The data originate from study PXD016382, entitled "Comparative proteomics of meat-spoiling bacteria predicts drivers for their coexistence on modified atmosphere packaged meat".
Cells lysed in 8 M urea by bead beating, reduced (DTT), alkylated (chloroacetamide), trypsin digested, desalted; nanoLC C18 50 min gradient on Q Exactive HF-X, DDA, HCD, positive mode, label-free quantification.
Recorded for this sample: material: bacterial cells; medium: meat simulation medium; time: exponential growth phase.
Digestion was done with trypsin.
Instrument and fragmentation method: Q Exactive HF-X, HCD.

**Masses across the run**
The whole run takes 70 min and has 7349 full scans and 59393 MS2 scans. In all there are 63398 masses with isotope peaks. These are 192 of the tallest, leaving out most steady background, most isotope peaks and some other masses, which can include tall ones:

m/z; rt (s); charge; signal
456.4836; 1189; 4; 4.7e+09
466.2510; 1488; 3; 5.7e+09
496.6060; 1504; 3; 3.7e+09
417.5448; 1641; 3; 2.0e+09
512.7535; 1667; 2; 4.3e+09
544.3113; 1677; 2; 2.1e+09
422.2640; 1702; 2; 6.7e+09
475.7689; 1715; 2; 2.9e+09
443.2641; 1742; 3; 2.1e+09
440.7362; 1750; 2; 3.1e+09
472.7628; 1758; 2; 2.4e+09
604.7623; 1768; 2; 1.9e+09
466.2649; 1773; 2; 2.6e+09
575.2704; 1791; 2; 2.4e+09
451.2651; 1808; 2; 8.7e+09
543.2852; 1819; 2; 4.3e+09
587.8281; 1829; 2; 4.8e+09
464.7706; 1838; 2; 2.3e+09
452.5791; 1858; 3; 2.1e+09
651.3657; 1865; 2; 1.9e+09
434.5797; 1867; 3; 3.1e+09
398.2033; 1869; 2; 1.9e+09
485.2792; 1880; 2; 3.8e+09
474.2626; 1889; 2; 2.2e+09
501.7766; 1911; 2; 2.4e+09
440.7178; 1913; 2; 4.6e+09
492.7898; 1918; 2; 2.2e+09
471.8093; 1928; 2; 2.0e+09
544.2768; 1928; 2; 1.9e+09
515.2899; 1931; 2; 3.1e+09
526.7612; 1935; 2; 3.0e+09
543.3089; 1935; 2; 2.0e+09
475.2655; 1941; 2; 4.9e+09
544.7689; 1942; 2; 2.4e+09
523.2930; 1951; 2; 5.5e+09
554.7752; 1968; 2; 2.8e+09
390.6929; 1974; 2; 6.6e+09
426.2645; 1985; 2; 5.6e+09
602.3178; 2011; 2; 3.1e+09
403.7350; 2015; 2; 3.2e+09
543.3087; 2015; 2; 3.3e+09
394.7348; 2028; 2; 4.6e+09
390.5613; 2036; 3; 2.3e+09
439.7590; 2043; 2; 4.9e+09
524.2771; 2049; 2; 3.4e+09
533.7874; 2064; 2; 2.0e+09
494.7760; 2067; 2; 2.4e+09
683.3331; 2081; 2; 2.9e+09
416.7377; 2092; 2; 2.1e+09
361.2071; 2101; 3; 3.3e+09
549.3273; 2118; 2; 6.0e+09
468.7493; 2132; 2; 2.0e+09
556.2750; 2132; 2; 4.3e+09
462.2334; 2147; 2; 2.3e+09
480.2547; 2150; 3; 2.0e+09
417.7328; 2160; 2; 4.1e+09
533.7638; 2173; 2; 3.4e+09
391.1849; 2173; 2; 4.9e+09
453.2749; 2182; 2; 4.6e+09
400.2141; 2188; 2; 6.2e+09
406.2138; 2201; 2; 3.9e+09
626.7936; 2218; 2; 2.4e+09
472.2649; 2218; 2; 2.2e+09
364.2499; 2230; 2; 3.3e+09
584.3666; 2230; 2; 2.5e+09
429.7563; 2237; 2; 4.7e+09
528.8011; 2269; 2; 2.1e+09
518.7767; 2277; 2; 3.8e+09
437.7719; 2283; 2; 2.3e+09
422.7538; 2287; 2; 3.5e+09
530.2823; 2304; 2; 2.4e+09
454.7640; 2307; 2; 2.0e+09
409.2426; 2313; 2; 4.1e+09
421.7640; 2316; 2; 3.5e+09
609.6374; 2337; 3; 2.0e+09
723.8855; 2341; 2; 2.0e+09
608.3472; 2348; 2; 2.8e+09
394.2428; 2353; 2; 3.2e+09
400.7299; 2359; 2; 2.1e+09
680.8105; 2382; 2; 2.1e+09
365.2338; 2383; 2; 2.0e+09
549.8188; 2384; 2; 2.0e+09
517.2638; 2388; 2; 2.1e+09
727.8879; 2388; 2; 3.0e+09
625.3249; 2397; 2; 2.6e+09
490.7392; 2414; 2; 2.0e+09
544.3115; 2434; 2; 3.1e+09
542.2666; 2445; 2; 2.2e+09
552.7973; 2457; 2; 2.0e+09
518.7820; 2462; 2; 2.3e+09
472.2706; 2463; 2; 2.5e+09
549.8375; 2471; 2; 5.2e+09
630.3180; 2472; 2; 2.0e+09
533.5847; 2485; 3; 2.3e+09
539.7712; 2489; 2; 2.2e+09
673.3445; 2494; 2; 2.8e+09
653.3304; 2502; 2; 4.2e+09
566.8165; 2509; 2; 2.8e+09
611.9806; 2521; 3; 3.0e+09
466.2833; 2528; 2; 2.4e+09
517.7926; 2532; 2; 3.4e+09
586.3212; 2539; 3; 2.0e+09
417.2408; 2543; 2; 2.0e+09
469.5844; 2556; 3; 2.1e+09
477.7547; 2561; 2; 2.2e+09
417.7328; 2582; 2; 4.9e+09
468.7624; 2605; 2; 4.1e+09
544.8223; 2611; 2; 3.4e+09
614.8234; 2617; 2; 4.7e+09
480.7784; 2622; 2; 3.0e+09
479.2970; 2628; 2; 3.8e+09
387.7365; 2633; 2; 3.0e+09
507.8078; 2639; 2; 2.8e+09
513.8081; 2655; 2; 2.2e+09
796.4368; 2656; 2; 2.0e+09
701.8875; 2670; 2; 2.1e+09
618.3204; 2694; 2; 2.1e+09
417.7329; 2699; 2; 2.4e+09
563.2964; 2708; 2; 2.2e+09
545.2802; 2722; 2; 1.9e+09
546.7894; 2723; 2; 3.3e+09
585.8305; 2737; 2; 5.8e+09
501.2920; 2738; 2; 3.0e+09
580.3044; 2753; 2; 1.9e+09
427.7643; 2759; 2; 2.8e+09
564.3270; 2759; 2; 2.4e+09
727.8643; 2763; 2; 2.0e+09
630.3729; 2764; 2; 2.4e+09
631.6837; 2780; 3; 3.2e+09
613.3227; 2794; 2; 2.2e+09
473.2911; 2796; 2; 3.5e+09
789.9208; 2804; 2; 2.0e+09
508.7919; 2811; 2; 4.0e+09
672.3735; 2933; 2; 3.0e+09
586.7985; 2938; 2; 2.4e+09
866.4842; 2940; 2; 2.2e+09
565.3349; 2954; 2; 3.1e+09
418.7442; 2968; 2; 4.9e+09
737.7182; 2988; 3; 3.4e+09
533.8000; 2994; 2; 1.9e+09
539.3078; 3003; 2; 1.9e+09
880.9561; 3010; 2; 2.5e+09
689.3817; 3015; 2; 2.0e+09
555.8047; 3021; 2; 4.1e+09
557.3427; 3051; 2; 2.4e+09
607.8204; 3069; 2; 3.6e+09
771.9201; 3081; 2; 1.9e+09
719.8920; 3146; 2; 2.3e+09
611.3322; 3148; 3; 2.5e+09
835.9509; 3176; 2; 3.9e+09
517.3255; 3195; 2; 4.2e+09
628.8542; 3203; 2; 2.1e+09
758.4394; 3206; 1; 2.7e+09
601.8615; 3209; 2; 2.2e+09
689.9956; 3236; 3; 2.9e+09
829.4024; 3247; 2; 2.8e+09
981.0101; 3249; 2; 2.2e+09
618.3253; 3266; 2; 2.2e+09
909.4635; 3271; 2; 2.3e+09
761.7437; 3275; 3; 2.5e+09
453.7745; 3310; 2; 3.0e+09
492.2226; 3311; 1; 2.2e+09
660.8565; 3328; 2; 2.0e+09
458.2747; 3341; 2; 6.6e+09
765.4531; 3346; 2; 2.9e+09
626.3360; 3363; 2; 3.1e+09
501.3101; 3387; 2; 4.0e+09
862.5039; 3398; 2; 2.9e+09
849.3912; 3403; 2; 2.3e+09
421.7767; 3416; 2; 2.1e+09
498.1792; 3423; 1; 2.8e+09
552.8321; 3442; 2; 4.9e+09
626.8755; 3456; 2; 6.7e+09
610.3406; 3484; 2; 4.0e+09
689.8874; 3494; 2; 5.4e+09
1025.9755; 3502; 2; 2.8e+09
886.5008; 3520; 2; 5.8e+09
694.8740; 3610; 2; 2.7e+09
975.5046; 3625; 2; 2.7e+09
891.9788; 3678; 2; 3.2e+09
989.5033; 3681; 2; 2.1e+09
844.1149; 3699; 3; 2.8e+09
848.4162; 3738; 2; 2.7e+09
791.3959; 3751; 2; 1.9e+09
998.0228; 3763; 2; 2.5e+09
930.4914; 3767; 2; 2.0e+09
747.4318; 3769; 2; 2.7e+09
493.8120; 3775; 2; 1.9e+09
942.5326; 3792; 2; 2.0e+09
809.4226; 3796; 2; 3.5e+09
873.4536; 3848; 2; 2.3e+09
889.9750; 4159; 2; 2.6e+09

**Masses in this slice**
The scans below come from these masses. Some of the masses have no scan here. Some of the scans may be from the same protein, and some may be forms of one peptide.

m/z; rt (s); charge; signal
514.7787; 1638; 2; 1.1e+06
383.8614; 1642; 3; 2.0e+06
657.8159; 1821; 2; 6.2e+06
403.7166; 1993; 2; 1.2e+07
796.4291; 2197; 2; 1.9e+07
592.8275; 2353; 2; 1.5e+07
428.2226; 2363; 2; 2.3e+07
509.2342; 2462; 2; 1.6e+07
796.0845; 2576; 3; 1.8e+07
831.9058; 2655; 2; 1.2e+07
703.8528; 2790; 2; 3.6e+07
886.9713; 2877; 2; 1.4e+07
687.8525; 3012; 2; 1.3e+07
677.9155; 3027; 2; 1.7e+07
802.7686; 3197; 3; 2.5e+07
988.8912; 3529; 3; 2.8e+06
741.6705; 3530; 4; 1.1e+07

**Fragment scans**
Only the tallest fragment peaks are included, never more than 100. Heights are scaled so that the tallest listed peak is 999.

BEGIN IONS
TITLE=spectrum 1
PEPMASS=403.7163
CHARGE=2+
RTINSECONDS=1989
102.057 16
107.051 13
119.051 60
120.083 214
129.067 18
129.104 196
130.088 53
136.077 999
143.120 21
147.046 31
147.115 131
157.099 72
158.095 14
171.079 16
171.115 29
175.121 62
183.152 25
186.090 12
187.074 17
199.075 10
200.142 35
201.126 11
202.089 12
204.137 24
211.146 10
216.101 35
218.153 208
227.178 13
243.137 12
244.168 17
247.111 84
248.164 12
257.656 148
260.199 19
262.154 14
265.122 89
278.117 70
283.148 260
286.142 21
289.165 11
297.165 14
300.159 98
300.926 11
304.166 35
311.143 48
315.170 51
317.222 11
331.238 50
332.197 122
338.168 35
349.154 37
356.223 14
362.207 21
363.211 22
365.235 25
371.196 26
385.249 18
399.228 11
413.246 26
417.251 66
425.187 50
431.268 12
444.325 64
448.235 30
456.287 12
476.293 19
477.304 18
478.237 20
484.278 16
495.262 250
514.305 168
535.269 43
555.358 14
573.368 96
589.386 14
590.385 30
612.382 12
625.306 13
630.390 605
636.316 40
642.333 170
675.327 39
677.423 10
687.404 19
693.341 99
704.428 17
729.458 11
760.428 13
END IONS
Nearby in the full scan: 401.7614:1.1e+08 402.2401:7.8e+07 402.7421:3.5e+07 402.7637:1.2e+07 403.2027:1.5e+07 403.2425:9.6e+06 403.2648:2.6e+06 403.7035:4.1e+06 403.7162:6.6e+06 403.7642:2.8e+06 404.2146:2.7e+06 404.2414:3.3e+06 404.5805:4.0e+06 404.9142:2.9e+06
Best match: LGTSWSR (strong)
Source protein: Cell division protein FtsI [Peptidoglycan synthetase] (C122C_0845, A0ABM9V368)
Peaks accounted for:
143.12: a2
158.10: y1-NH3
171.12: b2
175.12: y1
244.17: a3
262.15: y2
338.17: y6-H2O 2+
448.24: y3
535.27: y4
636.32: y5
675.33: y6-H2O
693.34: y6

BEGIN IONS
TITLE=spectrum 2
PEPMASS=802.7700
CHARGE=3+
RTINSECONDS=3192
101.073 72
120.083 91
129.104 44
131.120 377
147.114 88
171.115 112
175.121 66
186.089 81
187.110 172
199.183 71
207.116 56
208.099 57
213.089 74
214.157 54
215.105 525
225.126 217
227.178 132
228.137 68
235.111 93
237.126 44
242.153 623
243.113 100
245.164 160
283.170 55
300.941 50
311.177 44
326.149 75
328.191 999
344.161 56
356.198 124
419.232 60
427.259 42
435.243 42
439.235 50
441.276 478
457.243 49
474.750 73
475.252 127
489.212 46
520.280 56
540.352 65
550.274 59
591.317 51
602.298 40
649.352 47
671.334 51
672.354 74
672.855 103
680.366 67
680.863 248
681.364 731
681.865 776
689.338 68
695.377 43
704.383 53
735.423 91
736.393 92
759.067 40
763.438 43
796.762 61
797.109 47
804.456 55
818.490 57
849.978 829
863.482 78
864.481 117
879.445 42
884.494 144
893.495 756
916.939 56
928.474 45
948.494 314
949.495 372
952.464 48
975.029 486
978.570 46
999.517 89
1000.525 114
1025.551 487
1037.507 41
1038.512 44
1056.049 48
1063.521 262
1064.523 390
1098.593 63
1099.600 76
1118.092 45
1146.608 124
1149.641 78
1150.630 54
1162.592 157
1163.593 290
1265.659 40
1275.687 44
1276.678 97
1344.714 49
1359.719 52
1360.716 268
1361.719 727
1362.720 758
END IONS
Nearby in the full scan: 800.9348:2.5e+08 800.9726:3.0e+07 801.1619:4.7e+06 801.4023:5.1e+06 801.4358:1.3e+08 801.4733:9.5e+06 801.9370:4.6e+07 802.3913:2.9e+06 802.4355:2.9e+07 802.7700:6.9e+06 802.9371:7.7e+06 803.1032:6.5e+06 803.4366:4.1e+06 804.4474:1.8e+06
Best match: IGGQTYSPGSALGLRPDAFQTLR via the M+1 peak (strong)
Source protein: Cell division protein FtsI [Peptidoglycan synthetase] (C122C_0845, A0ABM9V368)
Peaks accounted for:
101.07: imm(Q)
120.08: imm(F)
171.12: b2
175.12: y1
228.14: b3
242.15: int ALG
243.11: int GGQ
344.16: int GGQT
356.20: b4
439.24: b5-H2O
457.24: b5
602.30: b6-H2O
689.34: b7-H2O
735.42: y6
796.76: precursor-NH3 3+
849.98: y16 2+
884.49: y17-H2O 2+
893.50: y17 2+
975.03: y18 2+
1025.55: y19 2+
1118.09: y21 2+
1146.61: y22 2+

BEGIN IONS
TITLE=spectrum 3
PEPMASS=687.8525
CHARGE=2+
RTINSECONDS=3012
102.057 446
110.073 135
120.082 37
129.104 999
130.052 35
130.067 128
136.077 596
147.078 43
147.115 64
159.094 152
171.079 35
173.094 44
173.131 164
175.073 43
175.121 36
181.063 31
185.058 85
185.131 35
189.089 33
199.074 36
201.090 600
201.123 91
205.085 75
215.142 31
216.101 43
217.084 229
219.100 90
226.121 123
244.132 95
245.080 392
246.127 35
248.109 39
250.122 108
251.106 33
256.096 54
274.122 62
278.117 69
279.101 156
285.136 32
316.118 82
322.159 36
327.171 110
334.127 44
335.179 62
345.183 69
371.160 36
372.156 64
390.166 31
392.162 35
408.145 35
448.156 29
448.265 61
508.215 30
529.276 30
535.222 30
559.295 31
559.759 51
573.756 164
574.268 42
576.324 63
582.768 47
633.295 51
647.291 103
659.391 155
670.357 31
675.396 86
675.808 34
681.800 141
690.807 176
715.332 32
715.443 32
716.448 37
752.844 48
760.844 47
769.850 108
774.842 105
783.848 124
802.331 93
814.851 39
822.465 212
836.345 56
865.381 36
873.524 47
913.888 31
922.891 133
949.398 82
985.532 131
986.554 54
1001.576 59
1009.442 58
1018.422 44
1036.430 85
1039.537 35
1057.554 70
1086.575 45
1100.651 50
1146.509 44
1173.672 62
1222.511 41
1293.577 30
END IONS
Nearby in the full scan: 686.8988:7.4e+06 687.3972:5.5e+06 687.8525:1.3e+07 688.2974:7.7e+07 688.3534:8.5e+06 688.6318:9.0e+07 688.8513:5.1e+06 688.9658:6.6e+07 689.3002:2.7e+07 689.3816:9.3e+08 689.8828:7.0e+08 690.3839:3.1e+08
Best match: SSNTYFVQLGMK (strong)
Source protein: Cell division protein FtsI [Peptidoglycan synthetase] (C122C_0845, A0ABM9V368)
Peaks accounted for:
120.08: imm(F)
129.10: y1-H2O
136.08: imm(Y)
147.08: a2
147.12: y1
175.07: b2
335.18: y3
372.16: b4-H2O
390.17: b4
448.27: y4
535.22: b5-H2O
559.30: y5-NH3
576.32: y5
675.40: y6
822.47: y7
985.53: y8
1086.58: y9

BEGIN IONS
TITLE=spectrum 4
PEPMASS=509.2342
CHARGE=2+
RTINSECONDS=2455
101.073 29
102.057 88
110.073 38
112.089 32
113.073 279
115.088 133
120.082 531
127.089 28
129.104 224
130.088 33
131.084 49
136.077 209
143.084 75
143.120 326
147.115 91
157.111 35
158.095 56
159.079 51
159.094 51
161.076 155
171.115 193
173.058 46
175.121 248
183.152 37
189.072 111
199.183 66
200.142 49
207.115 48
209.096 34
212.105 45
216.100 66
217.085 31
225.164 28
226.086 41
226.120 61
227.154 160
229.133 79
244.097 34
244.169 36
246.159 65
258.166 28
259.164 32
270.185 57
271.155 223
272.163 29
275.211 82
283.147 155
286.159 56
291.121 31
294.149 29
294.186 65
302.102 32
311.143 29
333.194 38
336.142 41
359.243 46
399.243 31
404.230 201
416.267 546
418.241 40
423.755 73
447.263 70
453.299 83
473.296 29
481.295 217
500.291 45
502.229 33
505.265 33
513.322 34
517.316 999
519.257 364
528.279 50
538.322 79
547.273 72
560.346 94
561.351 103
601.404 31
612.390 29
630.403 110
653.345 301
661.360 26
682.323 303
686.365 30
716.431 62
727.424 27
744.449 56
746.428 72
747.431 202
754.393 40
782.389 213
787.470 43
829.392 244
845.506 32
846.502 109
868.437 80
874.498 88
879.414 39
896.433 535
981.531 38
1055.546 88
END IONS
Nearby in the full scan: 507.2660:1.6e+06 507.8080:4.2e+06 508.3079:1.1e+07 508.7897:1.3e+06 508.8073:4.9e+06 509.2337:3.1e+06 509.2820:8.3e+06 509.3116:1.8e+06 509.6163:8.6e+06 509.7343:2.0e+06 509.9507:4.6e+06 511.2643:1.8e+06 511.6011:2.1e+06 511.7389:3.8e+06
Best match: GMFYDATGR (very strong)
Source protein: Cell division protein FtsI [Peptidoglycan synthetase] (C122C_0845, A0ABM9V368)
Peaks accounted for:
112.09: imm(R-NH3)
120.08: imm(F)
136.08: imm(Y)
157.11: y1-H2O
158.10: y1-NH3
161.08: a2
175.12: y1
189.07: b2
333.19: y3
336.14: b3
404.23: y4
502.23: y5-NH3
519.26: y5
682.32: y6
829.39: y7
Likely interfering peptide: GIVWIGDKK (2+), giving y1 147.12, b2 171.12, b3 270.19, y2 275.21, y4 447.26, y5 560.35, y6 746.43

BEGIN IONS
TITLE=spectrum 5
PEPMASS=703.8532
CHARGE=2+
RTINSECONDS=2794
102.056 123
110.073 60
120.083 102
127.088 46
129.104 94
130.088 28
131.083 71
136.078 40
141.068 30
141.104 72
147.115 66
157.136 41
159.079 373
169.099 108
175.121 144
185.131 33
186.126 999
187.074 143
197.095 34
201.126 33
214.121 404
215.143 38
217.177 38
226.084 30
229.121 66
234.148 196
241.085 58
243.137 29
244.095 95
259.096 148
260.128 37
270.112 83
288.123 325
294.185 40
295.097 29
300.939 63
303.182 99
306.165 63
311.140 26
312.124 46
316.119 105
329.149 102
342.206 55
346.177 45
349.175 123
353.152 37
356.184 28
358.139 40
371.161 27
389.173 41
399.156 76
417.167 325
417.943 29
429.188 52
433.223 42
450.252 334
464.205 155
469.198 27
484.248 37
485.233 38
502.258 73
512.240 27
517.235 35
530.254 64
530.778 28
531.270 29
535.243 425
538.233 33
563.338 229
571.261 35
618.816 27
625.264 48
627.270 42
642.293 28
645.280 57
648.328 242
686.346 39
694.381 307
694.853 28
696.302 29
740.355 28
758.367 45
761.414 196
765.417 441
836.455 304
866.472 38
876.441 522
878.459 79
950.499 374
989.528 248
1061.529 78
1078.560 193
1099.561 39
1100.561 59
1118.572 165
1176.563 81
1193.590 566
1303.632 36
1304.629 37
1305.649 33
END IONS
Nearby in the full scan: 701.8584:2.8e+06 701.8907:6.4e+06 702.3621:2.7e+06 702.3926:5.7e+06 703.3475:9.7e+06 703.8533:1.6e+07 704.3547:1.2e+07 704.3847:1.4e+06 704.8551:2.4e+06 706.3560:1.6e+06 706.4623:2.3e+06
Best match: NVDQNAAMIFQR (very strong)
Source protein: Cell division protein FtsI [Peptidoglycan synthetase] (C122C_0845, A0ABM9V368)
Peaks accounted for:
120.08: imm(F)
175.12: y1
186.13: a2
197.10: b2-NH3
214.12: b2
244.10: int DQ
303.18: y2
311.14: b3-H2O
312.12: b3-NH3
329.15: b3
358.14: int DQN
433.22: y3-NH3
450.25: y3
531.27: y9-NH3 2+
563.34: y4
571.26: b5
625.26: b6-NH3
642.29: b6
694.38: y5
694.85: precursor-H2O 2+
696.30: b7-NH3
765.42: y6
836.46: y7
950.50: y8
1061.53: y9-NH3
1078.56: y9
1176.56: y10-NH3
1193.59: y10
Likely interfering peptide: TGEEIDLIADDSK (2+), giving y1 147.12, b2 159.08, y2 234.15, b3 288.12, y3 349.18, b4 417.17, y4 464.21, b5 530.25, y5 535.24, b6 645.28, y6 648.33, b7 758.37, y7 761.41, y8 876.44, y9 989.53, y10 1118.57

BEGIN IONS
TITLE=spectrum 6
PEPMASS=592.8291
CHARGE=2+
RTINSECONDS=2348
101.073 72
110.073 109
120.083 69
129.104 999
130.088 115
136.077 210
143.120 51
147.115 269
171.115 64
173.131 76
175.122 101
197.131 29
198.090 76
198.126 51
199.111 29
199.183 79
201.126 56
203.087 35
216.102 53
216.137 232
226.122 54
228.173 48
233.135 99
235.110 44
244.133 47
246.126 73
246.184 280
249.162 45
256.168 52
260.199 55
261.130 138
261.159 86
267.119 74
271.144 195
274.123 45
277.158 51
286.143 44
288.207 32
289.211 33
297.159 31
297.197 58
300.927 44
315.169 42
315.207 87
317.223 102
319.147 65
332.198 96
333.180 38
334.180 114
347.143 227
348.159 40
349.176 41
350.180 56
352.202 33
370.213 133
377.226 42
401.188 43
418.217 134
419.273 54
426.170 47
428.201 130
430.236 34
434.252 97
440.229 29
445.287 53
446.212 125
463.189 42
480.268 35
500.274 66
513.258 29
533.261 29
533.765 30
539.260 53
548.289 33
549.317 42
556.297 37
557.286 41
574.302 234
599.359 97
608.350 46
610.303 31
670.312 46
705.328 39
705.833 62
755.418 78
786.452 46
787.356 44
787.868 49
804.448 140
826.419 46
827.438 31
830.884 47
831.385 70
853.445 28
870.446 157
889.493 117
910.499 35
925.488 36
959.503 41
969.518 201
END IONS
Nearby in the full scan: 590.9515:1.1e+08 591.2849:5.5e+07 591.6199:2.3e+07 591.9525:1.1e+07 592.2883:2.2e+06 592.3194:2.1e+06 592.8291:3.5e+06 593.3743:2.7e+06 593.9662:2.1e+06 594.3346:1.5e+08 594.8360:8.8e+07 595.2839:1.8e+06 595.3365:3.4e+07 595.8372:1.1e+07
Best match: SKVDFYLANK (very strong)
Source protein: Cell division protein FtsI [Peptidoglycan synthetase] (C122C_0845, A0ABM9V368)
Peaks accounted for:
120.08: imm(F)
129.10: y1-H2O
130.09: y1-NH3
136.08: imm(Y)
147.12: y1
198.13: b2-H2O
199.11: b2-NH3
216.14: b2
244.13: y2-NH3
261.16: y2
297.20: b3-H2O
315.17: y3-NH3
315.21: b3
332.20: y3
426.17: int DFY
430.24: b4
445.29: y4
539.26: int DFYL
608.35: y5
755.42: y6
870.45: y7
969.52: y8

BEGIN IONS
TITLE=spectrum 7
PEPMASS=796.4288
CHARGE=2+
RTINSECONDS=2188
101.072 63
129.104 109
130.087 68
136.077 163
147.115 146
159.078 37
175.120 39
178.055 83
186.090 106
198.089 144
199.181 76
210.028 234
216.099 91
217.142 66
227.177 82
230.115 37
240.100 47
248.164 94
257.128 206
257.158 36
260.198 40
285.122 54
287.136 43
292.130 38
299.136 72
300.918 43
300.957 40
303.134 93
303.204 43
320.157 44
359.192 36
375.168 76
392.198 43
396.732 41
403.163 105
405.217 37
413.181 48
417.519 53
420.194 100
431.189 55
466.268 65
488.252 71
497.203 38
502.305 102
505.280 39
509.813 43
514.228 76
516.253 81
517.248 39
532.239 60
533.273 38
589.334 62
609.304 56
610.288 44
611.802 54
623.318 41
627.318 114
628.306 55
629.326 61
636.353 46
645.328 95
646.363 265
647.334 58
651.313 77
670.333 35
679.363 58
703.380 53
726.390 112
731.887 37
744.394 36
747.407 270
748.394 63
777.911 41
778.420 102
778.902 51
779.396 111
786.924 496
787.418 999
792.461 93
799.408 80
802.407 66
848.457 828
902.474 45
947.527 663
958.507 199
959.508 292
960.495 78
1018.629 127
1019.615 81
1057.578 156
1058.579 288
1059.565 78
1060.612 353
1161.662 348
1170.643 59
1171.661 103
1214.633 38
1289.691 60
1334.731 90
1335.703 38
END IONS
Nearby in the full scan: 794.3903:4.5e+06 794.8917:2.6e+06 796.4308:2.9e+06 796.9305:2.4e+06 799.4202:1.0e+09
Best match: GSASQTLVTTGSGGQIK (very strong)
Source protein: Cell division protein FtsI [Peptidoglycan synthetase] (C122C_0845, A0ABM9V368)
Peaks accounted for:
101.07: imm(Q)
129.10: y1-H2O
130.09: y1-NH3
147.12: y1
159.08: int SA
198.09: b3-H2O
216.10: b3
230.12: int QT
260.20: y2
285.12: b4-H2O
287.14: int ASQ
303.13: b4
413.18: b5-H2O
431.19: b5
502.31: y5
514.23: b6-H2O
532.24: b6
589.33: y6
627.32: b7-H2O
628.31: b7-NH3
629.33: y7-NH3
636.35: y13-H2O 2+
645.33: b7
646.36: y7
726.39: b8-H2O
744.39: b8
747.41: y8
787.42: precursor-H2O 2+
848.46: y9
947.53: y10
1060.61: y11
1161.66: y12
Likely interfering peptide: QGAYIVGVRPGDETK (2+), giving b2 186.09, y2 248.16, b3 257.13, b4 420.19, y9 958.51, y10 1057.58

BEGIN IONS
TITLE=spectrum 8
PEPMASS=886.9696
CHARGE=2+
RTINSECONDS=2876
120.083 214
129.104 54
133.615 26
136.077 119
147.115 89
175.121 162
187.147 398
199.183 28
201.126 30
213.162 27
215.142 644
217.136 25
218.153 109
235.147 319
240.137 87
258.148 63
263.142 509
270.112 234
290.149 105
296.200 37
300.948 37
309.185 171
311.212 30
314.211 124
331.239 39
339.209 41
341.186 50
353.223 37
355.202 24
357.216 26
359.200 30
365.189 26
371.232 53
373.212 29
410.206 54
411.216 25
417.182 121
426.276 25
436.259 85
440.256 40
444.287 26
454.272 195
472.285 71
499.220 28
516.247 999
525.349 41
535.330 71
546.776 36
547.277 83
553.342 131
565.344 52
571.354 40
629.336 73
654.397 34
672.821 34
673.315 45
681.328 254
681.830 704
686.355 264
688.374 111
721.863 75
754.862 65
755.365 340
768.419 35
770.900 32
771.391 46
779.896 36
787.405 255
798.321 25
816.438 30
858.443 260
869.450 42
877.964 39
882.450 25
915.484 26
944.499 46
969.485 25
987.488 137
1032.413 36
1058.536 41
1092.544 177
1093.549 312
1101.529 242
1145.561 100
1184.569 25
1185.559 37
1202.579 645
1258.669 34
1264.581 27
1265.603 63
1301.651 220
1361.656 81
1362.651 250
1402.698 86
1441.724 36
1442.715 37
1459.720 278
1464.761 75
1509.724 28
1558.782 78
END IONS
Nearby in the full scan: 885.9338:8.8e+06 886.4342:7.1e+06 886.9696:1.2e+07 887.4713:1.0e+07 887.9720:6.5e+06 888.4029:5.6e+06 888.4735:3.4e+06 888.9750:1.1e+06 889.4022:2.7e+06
Best match: TLVGTVTNEATGLPEDR (very strong)
Source protein: Cell division protein FtsI [Peptidoglycan synthetase] (C122C_0845, A0ABM9V368)
Peaks accounted for:
175.12: y1
187.15: a2
201.13: int TV
213.16: int LV
215.14: b2
240.14: int VGT-H2O
258.15: int VGT
290.15: y2
296.20: b3-H2O
314.21: b3
353.22: b4-H2O
357.22: int VGTV
359.20: int GTVT
371.23: b4
444.29: a5
454.27: b5-H2O
472.29: b5
499.22: y4-NH3
516.25: y4
553.34: b6-H2O
571.35: b6
629.34: y5
686.36: y6
770.90: y15-H2O 2+
771.39: y15-NH3 2+
779.90: y15 2+
787.41: y7
858.44: y8
877.96: precursor-H2O 2+
915.48: b9
987.49: y9
1101.53: y10
1184.57: y11-H2O
1185.56: y11-NH3
1202.58: y11
1301.65: y12
1402.70: y13
1459.72: y14
1558.78: y15

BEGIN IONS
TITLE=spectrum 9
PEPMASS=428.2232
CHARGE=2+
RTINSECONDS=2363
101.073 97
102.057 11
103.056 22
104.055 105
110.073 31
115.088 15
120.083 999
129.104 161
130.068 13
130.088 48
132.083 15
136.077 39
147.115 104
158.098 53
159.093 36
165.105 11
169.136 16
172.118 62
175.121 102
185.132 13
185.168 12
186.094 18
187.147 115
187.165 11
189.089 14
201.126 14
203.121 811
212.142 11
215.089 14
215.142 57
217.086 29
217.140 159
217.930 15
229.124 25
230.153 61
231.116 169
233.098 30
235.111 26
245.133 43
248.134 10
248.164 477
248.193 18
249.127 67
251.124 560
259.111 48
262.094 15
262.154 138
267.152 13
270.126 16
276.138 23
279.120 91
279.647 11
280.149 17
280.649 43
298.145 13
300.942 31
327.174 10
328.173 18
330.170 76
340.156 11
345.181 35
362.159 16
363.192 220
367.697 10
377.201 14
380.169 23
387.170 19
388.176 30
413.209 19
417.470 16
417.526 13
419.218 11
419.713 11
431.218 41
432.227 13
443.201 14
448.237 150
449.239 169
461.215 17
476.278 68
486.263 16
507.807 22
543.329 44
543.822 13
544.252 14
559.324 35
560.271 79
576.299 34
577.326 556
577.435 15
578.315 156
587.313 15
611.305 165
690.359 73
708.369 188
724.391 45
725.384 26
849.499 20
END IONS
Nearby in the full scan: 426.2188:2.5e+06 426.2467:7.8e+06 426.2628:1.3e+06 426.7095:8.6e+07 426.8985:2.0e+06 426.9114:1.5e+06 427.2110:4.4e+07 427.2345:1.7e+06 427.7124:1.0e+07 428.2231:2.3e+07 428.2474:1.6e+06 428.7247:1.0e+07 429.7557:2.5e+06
Best match: FMTIDTK (very strong)
Source protein: Cell division protein FtsI [Peptidoglycan synthetase] (C122C_0845, A0ABM9V368)
Peaks accounted for:
104.06: imm(M)
120.08: imm(F)
129.10: y1-H2O
130.09: y1-NH3
147.12: y1
187.15: int TI-CO
189.09: int DT-CO
201.13: int ID-CO
215.09: int MT-H2O
215.14: int TI
217.09: int DT
229.12: int ID
230.15: y2-H2O
233.10: int MT
248.16: y2
251.12: a2
279.12: b2
330.17: int TID
345.18: y3-H2O
362.16: b3-H2O
363.19: y3
380.17: b3
419.22: precursor-H2O 2+
419.71: precursor-NH3 2+
431.22: int TIDT
461.22: int MTID
476.28: y4
577.33: y5
690.36: y6-H2O
708.37: y6

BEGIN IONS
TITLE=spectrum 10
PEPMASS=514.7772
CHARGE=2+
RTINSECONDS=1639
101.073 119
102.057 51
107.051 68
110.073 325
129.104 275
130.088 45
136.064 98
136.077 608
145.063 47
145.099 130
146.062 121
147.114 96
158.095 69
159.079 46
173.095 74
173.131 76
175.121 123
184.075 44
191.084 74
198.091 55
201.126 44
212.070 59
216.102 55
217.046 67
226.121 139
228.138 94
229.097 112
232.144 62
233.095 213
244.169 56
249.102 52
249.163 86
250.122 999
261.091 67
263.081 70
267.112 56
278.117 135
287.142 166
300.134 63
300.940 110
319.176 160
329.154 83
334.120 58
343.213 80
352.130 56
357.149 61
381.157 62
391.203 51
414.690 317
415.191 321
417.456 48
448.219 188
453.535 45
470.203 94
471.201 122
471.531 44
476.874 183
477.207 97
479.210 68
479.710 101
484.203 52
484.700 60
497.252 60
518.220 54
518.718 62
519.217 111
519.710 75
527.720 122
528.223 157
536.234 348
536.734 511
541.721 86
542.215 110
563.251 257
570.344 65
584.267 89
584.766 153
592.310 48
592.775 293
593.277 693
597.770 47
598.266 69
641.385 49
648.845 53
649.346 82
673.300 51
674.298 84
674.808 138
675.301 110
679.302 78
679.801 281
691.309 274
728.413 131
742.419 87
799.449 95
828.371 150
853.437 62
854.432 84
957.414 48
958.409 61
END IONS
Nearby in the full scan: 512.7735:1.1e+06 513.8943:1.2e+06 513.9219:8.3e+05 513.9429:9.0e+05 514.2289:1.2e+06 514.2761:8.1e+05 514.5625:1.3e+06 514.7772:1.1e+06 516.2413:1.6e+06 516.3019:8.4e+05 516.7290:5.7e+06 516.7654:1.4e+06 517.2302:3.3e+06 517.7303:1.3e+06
Best match: NNASANLPAR via the M+1 peak (strong)
Source protein: Cell division protein FtsI [Peptidoglycan synthetase] (C122C_0845, A0ABM9V368)
Peaks accounted for:
158.10: y1-NH3
175.12: y1
212.07: b2-NH3
229.10: b2
300.13: b3
343.21: y3
570.34: y5
641.39: y6
728.41: y7
799.45: y8

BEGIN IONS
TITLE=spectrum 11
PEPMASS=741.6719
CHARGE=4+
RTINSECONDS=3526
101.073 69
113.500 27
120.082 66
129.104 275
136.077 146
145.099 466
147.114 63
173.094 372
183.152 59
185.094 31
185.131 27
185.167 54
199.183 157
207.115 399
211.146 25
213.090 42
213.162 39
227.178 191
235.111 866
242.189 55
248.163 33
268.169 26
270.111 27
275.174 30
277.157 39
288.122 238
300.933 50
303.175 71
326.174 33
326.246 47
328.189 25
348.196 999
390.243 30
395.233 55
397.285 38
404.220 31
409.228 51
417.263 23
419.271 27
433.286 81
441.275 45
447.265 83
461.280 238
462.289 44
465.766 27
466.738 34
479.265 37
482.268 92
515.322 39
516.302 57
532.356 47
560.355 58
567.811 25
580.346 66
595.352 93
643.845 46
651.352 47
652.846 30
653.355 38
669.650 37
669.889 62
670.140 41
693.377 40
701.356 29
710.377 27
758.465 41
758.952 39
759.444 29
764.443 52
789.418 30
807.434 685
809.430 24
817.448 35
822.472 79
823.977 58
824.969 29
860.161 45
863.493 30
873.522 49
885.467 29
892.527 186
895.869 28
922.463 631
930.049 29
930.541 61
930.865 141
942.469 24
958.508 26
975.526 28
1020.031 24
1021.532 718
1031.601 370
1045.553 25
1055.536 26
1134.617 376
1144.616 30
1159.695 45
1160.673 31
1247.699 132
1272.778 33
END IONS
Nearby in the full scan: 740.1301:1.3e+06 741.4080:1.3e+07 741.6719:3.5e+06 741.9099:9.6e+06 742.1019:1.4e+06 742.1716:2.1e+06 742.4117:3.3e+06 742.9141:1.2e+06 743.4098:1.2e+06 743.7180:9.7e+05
Best match: TADPLGNINHAIVMGSVIKPAVLATGFQK via the M+1 peak (strong)
Source protein: Cell division protein FtsI [Peptidoglycan synthetase] (C122C_0845, A0ABM9V368)
Peaks accounted for:
101.07: imm(Q)
120.08: imm(F)
129.10: y1-H2O
145.10: a2
147.11: y1
173.09: b2
268.17: int PLG
270.11: b3-H2O
275.17: y2
288.12: b3
326.17: int DPL
479.27: y4
516.30: y10 2+
580.35: y11 2+
651.35: y6
758.47: y15 2+
764.44: y7
822.47: y24 3+
823.98: y16 2+
860.16: y25 3+
873.52: y17 2+
892.53: y26 3+
930.05: y18 2+
930.87: y27 3+
1031.60: y10
1159.70: y11
1272.78: y12

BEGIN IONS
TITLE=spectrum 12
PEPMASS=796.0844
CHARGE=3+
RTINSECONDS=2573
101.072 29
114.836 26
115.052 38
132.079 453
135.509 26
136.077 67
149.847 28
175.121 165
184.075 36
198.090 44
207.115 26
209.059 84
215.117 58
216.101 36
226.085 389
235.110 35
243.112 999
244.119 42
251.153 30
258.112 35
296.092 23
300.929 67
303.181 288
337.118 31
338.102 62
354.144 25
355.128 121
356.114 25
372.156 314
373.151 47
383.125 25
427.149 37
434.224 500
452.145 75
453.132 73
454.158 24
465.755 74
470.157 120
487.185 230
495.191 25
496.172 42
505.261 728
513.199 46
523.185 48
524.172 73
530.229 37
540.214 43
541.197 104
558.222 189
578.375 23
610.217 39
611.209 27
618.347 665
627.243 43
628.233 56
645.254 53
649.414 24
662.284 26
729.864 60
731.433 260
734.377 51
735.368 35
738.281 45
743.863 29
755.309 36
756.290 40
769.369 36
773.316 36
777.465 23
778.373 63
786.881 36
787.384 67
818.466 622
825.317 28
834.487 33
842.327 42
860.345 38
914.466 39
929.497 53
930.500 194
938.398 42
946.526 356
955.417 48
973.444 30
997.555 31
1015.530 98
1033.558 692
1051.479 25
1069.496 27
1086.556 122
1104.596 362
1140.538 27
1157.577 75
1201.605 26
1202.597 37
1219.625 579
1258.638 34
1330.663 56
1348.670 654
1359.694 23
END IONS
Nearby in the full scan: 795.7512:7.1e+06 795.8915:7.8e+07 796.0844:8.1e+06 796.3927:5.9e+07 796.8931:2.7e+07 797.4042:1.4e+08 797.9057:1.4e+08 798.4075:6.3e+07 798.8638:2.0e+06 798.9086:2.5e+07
Best match: LHTLLAQGYSQNEPVGNSSLEK via the M+1 peak (very weak)
Source protein: Cell division protein FtsI [Peptidoglycan synthetase] (C122C_0845, A0ABM9V368), if the peptide is right
Peaks accounted for:
101.07: imm(Q)
136.08: imm(Y)
251.15: b2
465.76: y9 2+
578.38: b5
649.41: b6
734.38: y7
777.47: b7
834.49: b8
930.50: y9
997.56: b9

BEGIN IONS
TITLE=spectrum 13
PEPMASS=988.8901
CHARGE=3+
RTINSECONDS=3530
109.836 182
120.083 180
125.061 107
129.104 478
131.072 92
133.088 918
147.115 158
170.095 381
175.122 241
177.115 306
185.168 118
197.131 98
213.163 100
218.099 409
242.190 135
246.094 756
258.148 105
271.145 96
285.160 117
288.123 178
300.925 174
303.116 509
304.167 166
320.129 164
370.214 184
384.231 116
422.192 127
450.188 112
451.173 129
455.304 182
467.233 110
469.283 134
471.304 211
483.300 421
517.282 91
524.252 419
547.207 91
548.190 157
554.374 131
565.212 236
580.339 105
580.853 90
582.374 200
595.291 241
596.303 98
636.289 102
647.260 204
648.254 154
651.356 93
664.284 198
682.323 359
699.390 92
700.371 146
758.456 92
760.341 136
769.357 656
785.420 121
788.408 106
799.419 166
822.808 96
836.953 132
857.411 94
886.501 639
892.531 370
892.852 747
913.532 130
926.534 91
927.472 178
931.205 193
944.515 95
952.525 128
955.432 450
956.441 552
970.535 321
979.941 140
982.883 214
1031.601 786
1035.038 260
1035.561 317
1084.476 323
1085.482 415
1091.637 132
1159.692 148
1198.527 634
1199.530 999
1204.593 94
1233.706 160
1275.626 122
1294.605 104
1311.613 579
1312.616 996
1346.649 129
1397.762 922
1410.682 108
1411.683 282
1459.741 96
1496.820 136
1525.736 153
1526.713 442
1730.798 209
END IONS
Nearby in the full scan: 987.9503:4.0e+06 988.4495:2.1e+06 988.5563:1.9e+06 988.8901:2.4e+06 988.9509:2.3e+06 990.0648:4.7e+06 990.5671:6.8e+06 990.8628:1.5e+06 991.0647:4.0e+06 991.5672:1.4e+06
Best match: TADPLGNIN(+0.98)HAIVMGSVIKPAVLATGFQK via the M+1 peak (weak) / TADPLGN(+0.98)INHAIVMGSVIKPAVLATGFQK via the M+1 peak (very weak) / TADPLGNINHAIVMGSVIKPAVLATGFQK via the M+2 peak (very weak)
Source protein: Cell division protein FtsI [Peptidoglycan synthetase] (C122C_0845, A0ABM9V368), if the peptide is right
Fragments explained for the first candidate:
120.08: imm(F)
129.10: y1-H2O
147.12: y1
258.15: y2-NH3
288.12: b3
651.36: y6
758.46: y15 2+
982.88: precursor-NH3 3+
1031.60: y10
1091.64: y21 2+
1159.69: y11
1233.71: y24 2+

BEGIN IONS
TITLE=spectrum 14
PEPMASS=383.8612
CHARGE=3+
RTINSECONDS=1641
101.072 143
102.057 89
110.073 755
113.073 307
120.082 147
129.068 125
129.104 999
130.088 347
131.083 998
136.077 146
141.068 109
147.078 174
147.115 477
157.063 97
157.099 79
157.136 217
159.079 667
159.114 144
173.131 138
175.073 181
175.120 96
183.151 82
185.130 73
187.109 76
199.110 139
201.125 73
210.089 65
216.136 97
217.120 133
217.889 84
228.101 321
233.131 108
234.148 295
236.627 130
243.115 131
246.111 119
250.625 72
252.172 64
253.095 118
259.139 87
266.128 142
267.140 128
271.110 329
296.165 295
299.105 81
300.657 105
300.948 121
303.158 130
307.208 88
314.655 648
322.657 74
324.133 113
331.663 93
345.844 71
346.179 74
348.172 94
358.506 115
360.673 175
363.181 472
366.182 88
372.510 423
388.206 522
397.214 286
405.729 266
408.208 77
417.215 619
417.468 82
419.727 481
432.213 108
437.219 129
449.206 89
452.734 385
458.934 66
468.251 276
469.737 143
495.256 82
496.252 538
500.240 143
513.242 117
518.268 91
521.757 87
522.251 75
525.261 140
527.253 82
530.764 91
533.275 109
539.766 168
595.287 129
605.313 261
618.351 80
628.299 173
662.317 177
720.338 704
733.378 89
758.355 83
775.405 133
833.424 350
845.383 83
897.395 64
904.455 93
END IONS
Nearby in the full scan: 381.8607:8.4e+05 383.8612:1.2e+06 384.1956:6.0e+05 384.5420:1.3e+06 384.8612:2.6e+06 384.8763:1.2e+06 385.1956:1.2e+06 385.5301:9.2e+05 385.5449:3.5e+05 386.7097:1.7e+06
Best match: NPYLEDRDK (strong)
Source protein: Cell division protein FtsI [Peptidoglycan synthetase] (C122C_0845, A0ABM9V368)
Peaks accounted for:
102.06: imm(E)
129.10: y1-H2O
130.09: y1-NH3
136.08: imm(Y)
147.12: y1
259.14: y6 3+
267.14: y4 2+
322.66: y5-H2O 2+
331.66: y5 2+
345.84: y8 3+
346.18: y8 3+ 13C
388.21: y6 2+
469.74: y7 2+
518.27: y8 2+
533.28: y4
662.32: y5
775.41: y6

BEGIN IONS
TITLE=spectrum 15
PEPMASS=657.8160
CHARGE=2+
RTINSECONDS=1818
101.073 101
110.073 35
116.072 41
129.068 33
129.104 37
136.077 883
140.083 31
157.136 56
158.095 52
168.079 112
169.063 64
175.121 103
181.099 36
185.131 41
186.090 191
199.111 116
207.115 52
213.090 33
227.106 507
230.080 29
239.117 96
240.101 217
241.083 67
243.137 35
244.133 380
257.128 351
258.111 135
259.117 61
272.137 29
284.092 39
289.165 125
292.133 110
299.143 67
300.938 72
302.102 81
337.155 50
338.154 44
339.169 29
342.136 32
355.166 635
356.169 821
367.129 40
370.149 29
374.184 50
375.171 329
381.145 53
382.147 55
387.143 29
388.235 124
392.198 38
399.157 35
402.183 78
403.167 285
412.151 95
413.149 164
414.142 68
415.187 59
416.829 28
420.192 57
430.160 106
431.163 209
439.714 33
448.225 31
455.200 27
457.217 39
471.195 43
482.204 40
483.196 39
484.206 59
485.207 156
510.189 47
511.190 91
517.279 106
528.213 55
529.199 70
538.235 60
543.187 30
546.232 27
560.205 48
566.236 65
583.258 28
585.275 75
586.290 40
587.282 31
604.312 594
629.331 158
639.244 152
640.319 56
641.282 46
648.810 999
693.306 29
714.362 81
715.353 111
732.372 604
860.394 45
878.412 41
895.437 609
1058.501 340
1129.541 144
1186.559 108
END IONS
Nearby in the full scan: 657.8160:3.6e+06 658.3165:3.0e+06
Best match: QGAYYQSEVNR (very strong)
Source protein: Cell division protein FtsI [Peptidoglycan synthetase] (C122C_0845, A0ABM9V368)
Peaks accounted for:
101.07: a1
129.07: int GA
136.08: imm(Y)
158.10: a2
168.08: b2-H2O
169.06: b2-NH3
175.12: y1
186.09: b2
239.12: b3-H2O
240.10: b3-NH3
257.13: b3
272.14: y2-NH3
289.17: y2
292.13: int YQ
388.24: y3
392.20: a4
402.18: b4-H2O
403.17: b4-NH3
420.19: b4
439.71: y7-NH3 2+
448.23: y7 2+
455.20: int YYQ
517.28: y4
566.24: b5-NH3
583.26: b5
585.28: y10-NH3 2+
587.28: y5-NH3
604.31: y5
648.81: precursor-H2O 2+
693.31: b6-H2O
714.36: y6-H2O
732.37: y6
878.41: y7-NH3
895.44: y7
1058.50: y8
1129.54: y9
1186.56: y10

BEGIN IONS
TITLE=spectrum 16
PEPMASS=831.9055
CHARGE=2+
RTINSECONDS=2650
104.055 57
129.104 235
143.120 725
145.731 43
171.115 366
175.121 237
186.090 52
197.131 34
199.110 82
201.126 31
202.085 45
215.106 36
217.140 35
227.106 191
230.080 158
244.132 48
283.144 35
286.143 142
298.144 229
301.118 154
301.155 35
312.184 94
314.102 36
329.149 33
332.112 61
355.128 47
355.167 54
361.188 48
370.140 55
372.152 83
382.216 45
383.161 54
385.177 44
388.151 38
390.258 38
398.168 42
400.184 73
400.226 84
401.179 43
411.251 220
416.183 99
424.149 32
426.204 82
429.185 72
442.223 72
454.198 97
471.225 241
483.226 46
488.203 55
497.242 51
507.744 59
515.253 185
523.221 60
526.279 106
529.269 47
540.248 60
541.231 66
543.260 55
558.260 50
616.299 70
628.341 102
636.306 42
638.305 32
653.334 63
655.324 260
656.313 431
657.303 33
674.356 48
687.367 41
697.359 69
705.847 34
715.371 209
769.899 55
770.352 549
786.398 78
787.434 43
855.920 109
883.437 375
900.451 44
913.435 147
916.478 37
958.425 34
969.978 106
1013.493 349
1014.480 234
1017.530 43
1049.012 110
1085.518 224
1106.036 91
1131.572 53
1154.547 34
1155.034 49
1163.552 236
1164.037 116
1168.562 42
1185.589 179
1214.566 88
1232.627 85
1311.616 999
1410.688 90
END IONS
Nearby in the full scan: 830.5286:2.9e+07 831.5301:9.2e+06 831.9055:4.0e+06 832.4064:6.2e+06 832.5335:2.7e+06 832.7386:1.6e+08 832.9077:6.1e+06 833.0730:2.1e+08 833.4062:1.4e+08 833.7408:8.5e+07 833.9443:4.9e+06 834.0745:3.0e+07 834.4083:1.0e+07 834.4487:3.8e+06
Best match: ESDVTNTELAEIGER (strong)
Source protein: Cell division protein FtsI [Peptidoglycan synthetase] (C122C_0845, A0ABM9V368)
Peaks accounted for:
175.12: y1
314.10: b3-H2O
332.11: b3
361.19: y3
674.36: y6
787.43: y7
916.48: y8
1017.53: y9
1131.57: y10
1232.63: y11
Likely interfering peptide: AVDNASIDGDKVPEAMIDEDVHR (3+), giving b2 171.12, b3 286.14, b4 400.18, y3 411.25, b5 471.23, y4 526.28, b6 558.26, y5 655.32, y6 770.35, y7 883.44, b10 958.43, y8 1014.48, y9 1085.52, b12 1185.59, y10 1214.57, y11 1311.62, y12 1410.69

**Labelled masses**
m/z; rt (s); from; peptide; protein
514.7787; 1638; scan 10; NNASANLPAR via the M+1 peak; Cell division protein FtsI [Peptidoglycan synthetase] (A0ABM9V368)
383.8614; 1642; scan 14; NPYLEDRDK; Cell division protein FtsI [Peptidoglycan synthetase] (A0ABM9V368)
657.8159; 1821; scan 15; QGAYYQSEVNR; Cell division protein FtsI [Peptidoglycan synthetase] (A0ABM9V368)
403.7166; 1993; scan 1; LGTSWSR; Cell division protein FtsI [Peptidoglycan synthetase] (A0ABM9V368)
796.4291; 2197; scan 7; GSASQTLVTTGSGGQIK; Cell division protein FtsI [Peptidoglycan synthetase] (A0ABM9V368)
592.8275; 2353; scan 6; SKVDFYLANK; Cell division protein FtsI [Peptidoglycan synthetase] (A0ABM9V368)
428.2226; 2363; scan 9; FMTIDTK; Cell division protein FtsI [Peptidoglycan synthetase] (A0ABM9V368)
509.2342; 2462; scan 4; GMFYDATGR; Cell division protein FtsI [Peptidoglycan synthetase] (A0ABM9V368)
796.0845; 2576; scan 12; LHTLLAQGYSQNEPVGNSSLEK via the M+1 peak (only a guess); Cell division protein FtsI [Peptidoglycan synthetase] (A0ABM9V368), if the peptide is right
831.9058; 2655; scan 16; ESDVTNTELAEIGER; Cell division protein FtsI [Peptidoglycan synthetase] (A0ABM9V368)
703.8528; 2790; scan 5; NVDQNAAMIFQR; Cell division protein FtsI [Peptidoglycan synthetase] (A0ABM9V368)
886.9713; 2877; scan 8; TLVGTVTNEATGLPEDR; Cell division protein FtsI [Peptidoglycan synthetase] (A0ABM9V368)
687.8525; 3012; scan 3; SSNTYFVQLGMK; Cell division protein FtsI [Peptidoglycan synthetase] (A0ABM9V368)
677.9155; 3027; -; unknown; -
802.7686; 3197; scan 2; IGGQTYSPGSALGLRPDAFQTLR via the M+1 peak; Cell division protein FtsI [Peptidoglycan synthetase] (A0ABM9V368)
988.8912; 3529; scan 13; TADPLGNIN(+0.98)HAIVMGSVIKPAVLATGFQK via the M+1 peak (only a guess); Cell division protein FtsI [Peptidoglycan synthetase] (A0ABM9V368), if the peptide is right
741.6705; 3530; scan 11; TADPLGNINHAIVMGSVIKPAVLATGFQK via the M+1 peak; Cell division protein FtsI [Peptidoglycan synthetase] (A0ABM9V368)

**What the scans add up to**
- Scans 1, 2, 3, 4, 5, 6, 7, 8, 9, 10, 11, 14, 15 and 16: 14 peptides of Cell division protein FtsI [Peptidoglycan synthetase] (C122C_0845, A0ABM9V368). These scans cover residues 10-18, 20-29, 55-65, 78-86, 120-126, 132-141, 183-194, 208-222, 231-237, 247-263, 293-309, 379-407 and 452-486 of its 690 residues. Scans 12 and 13 may belong here too.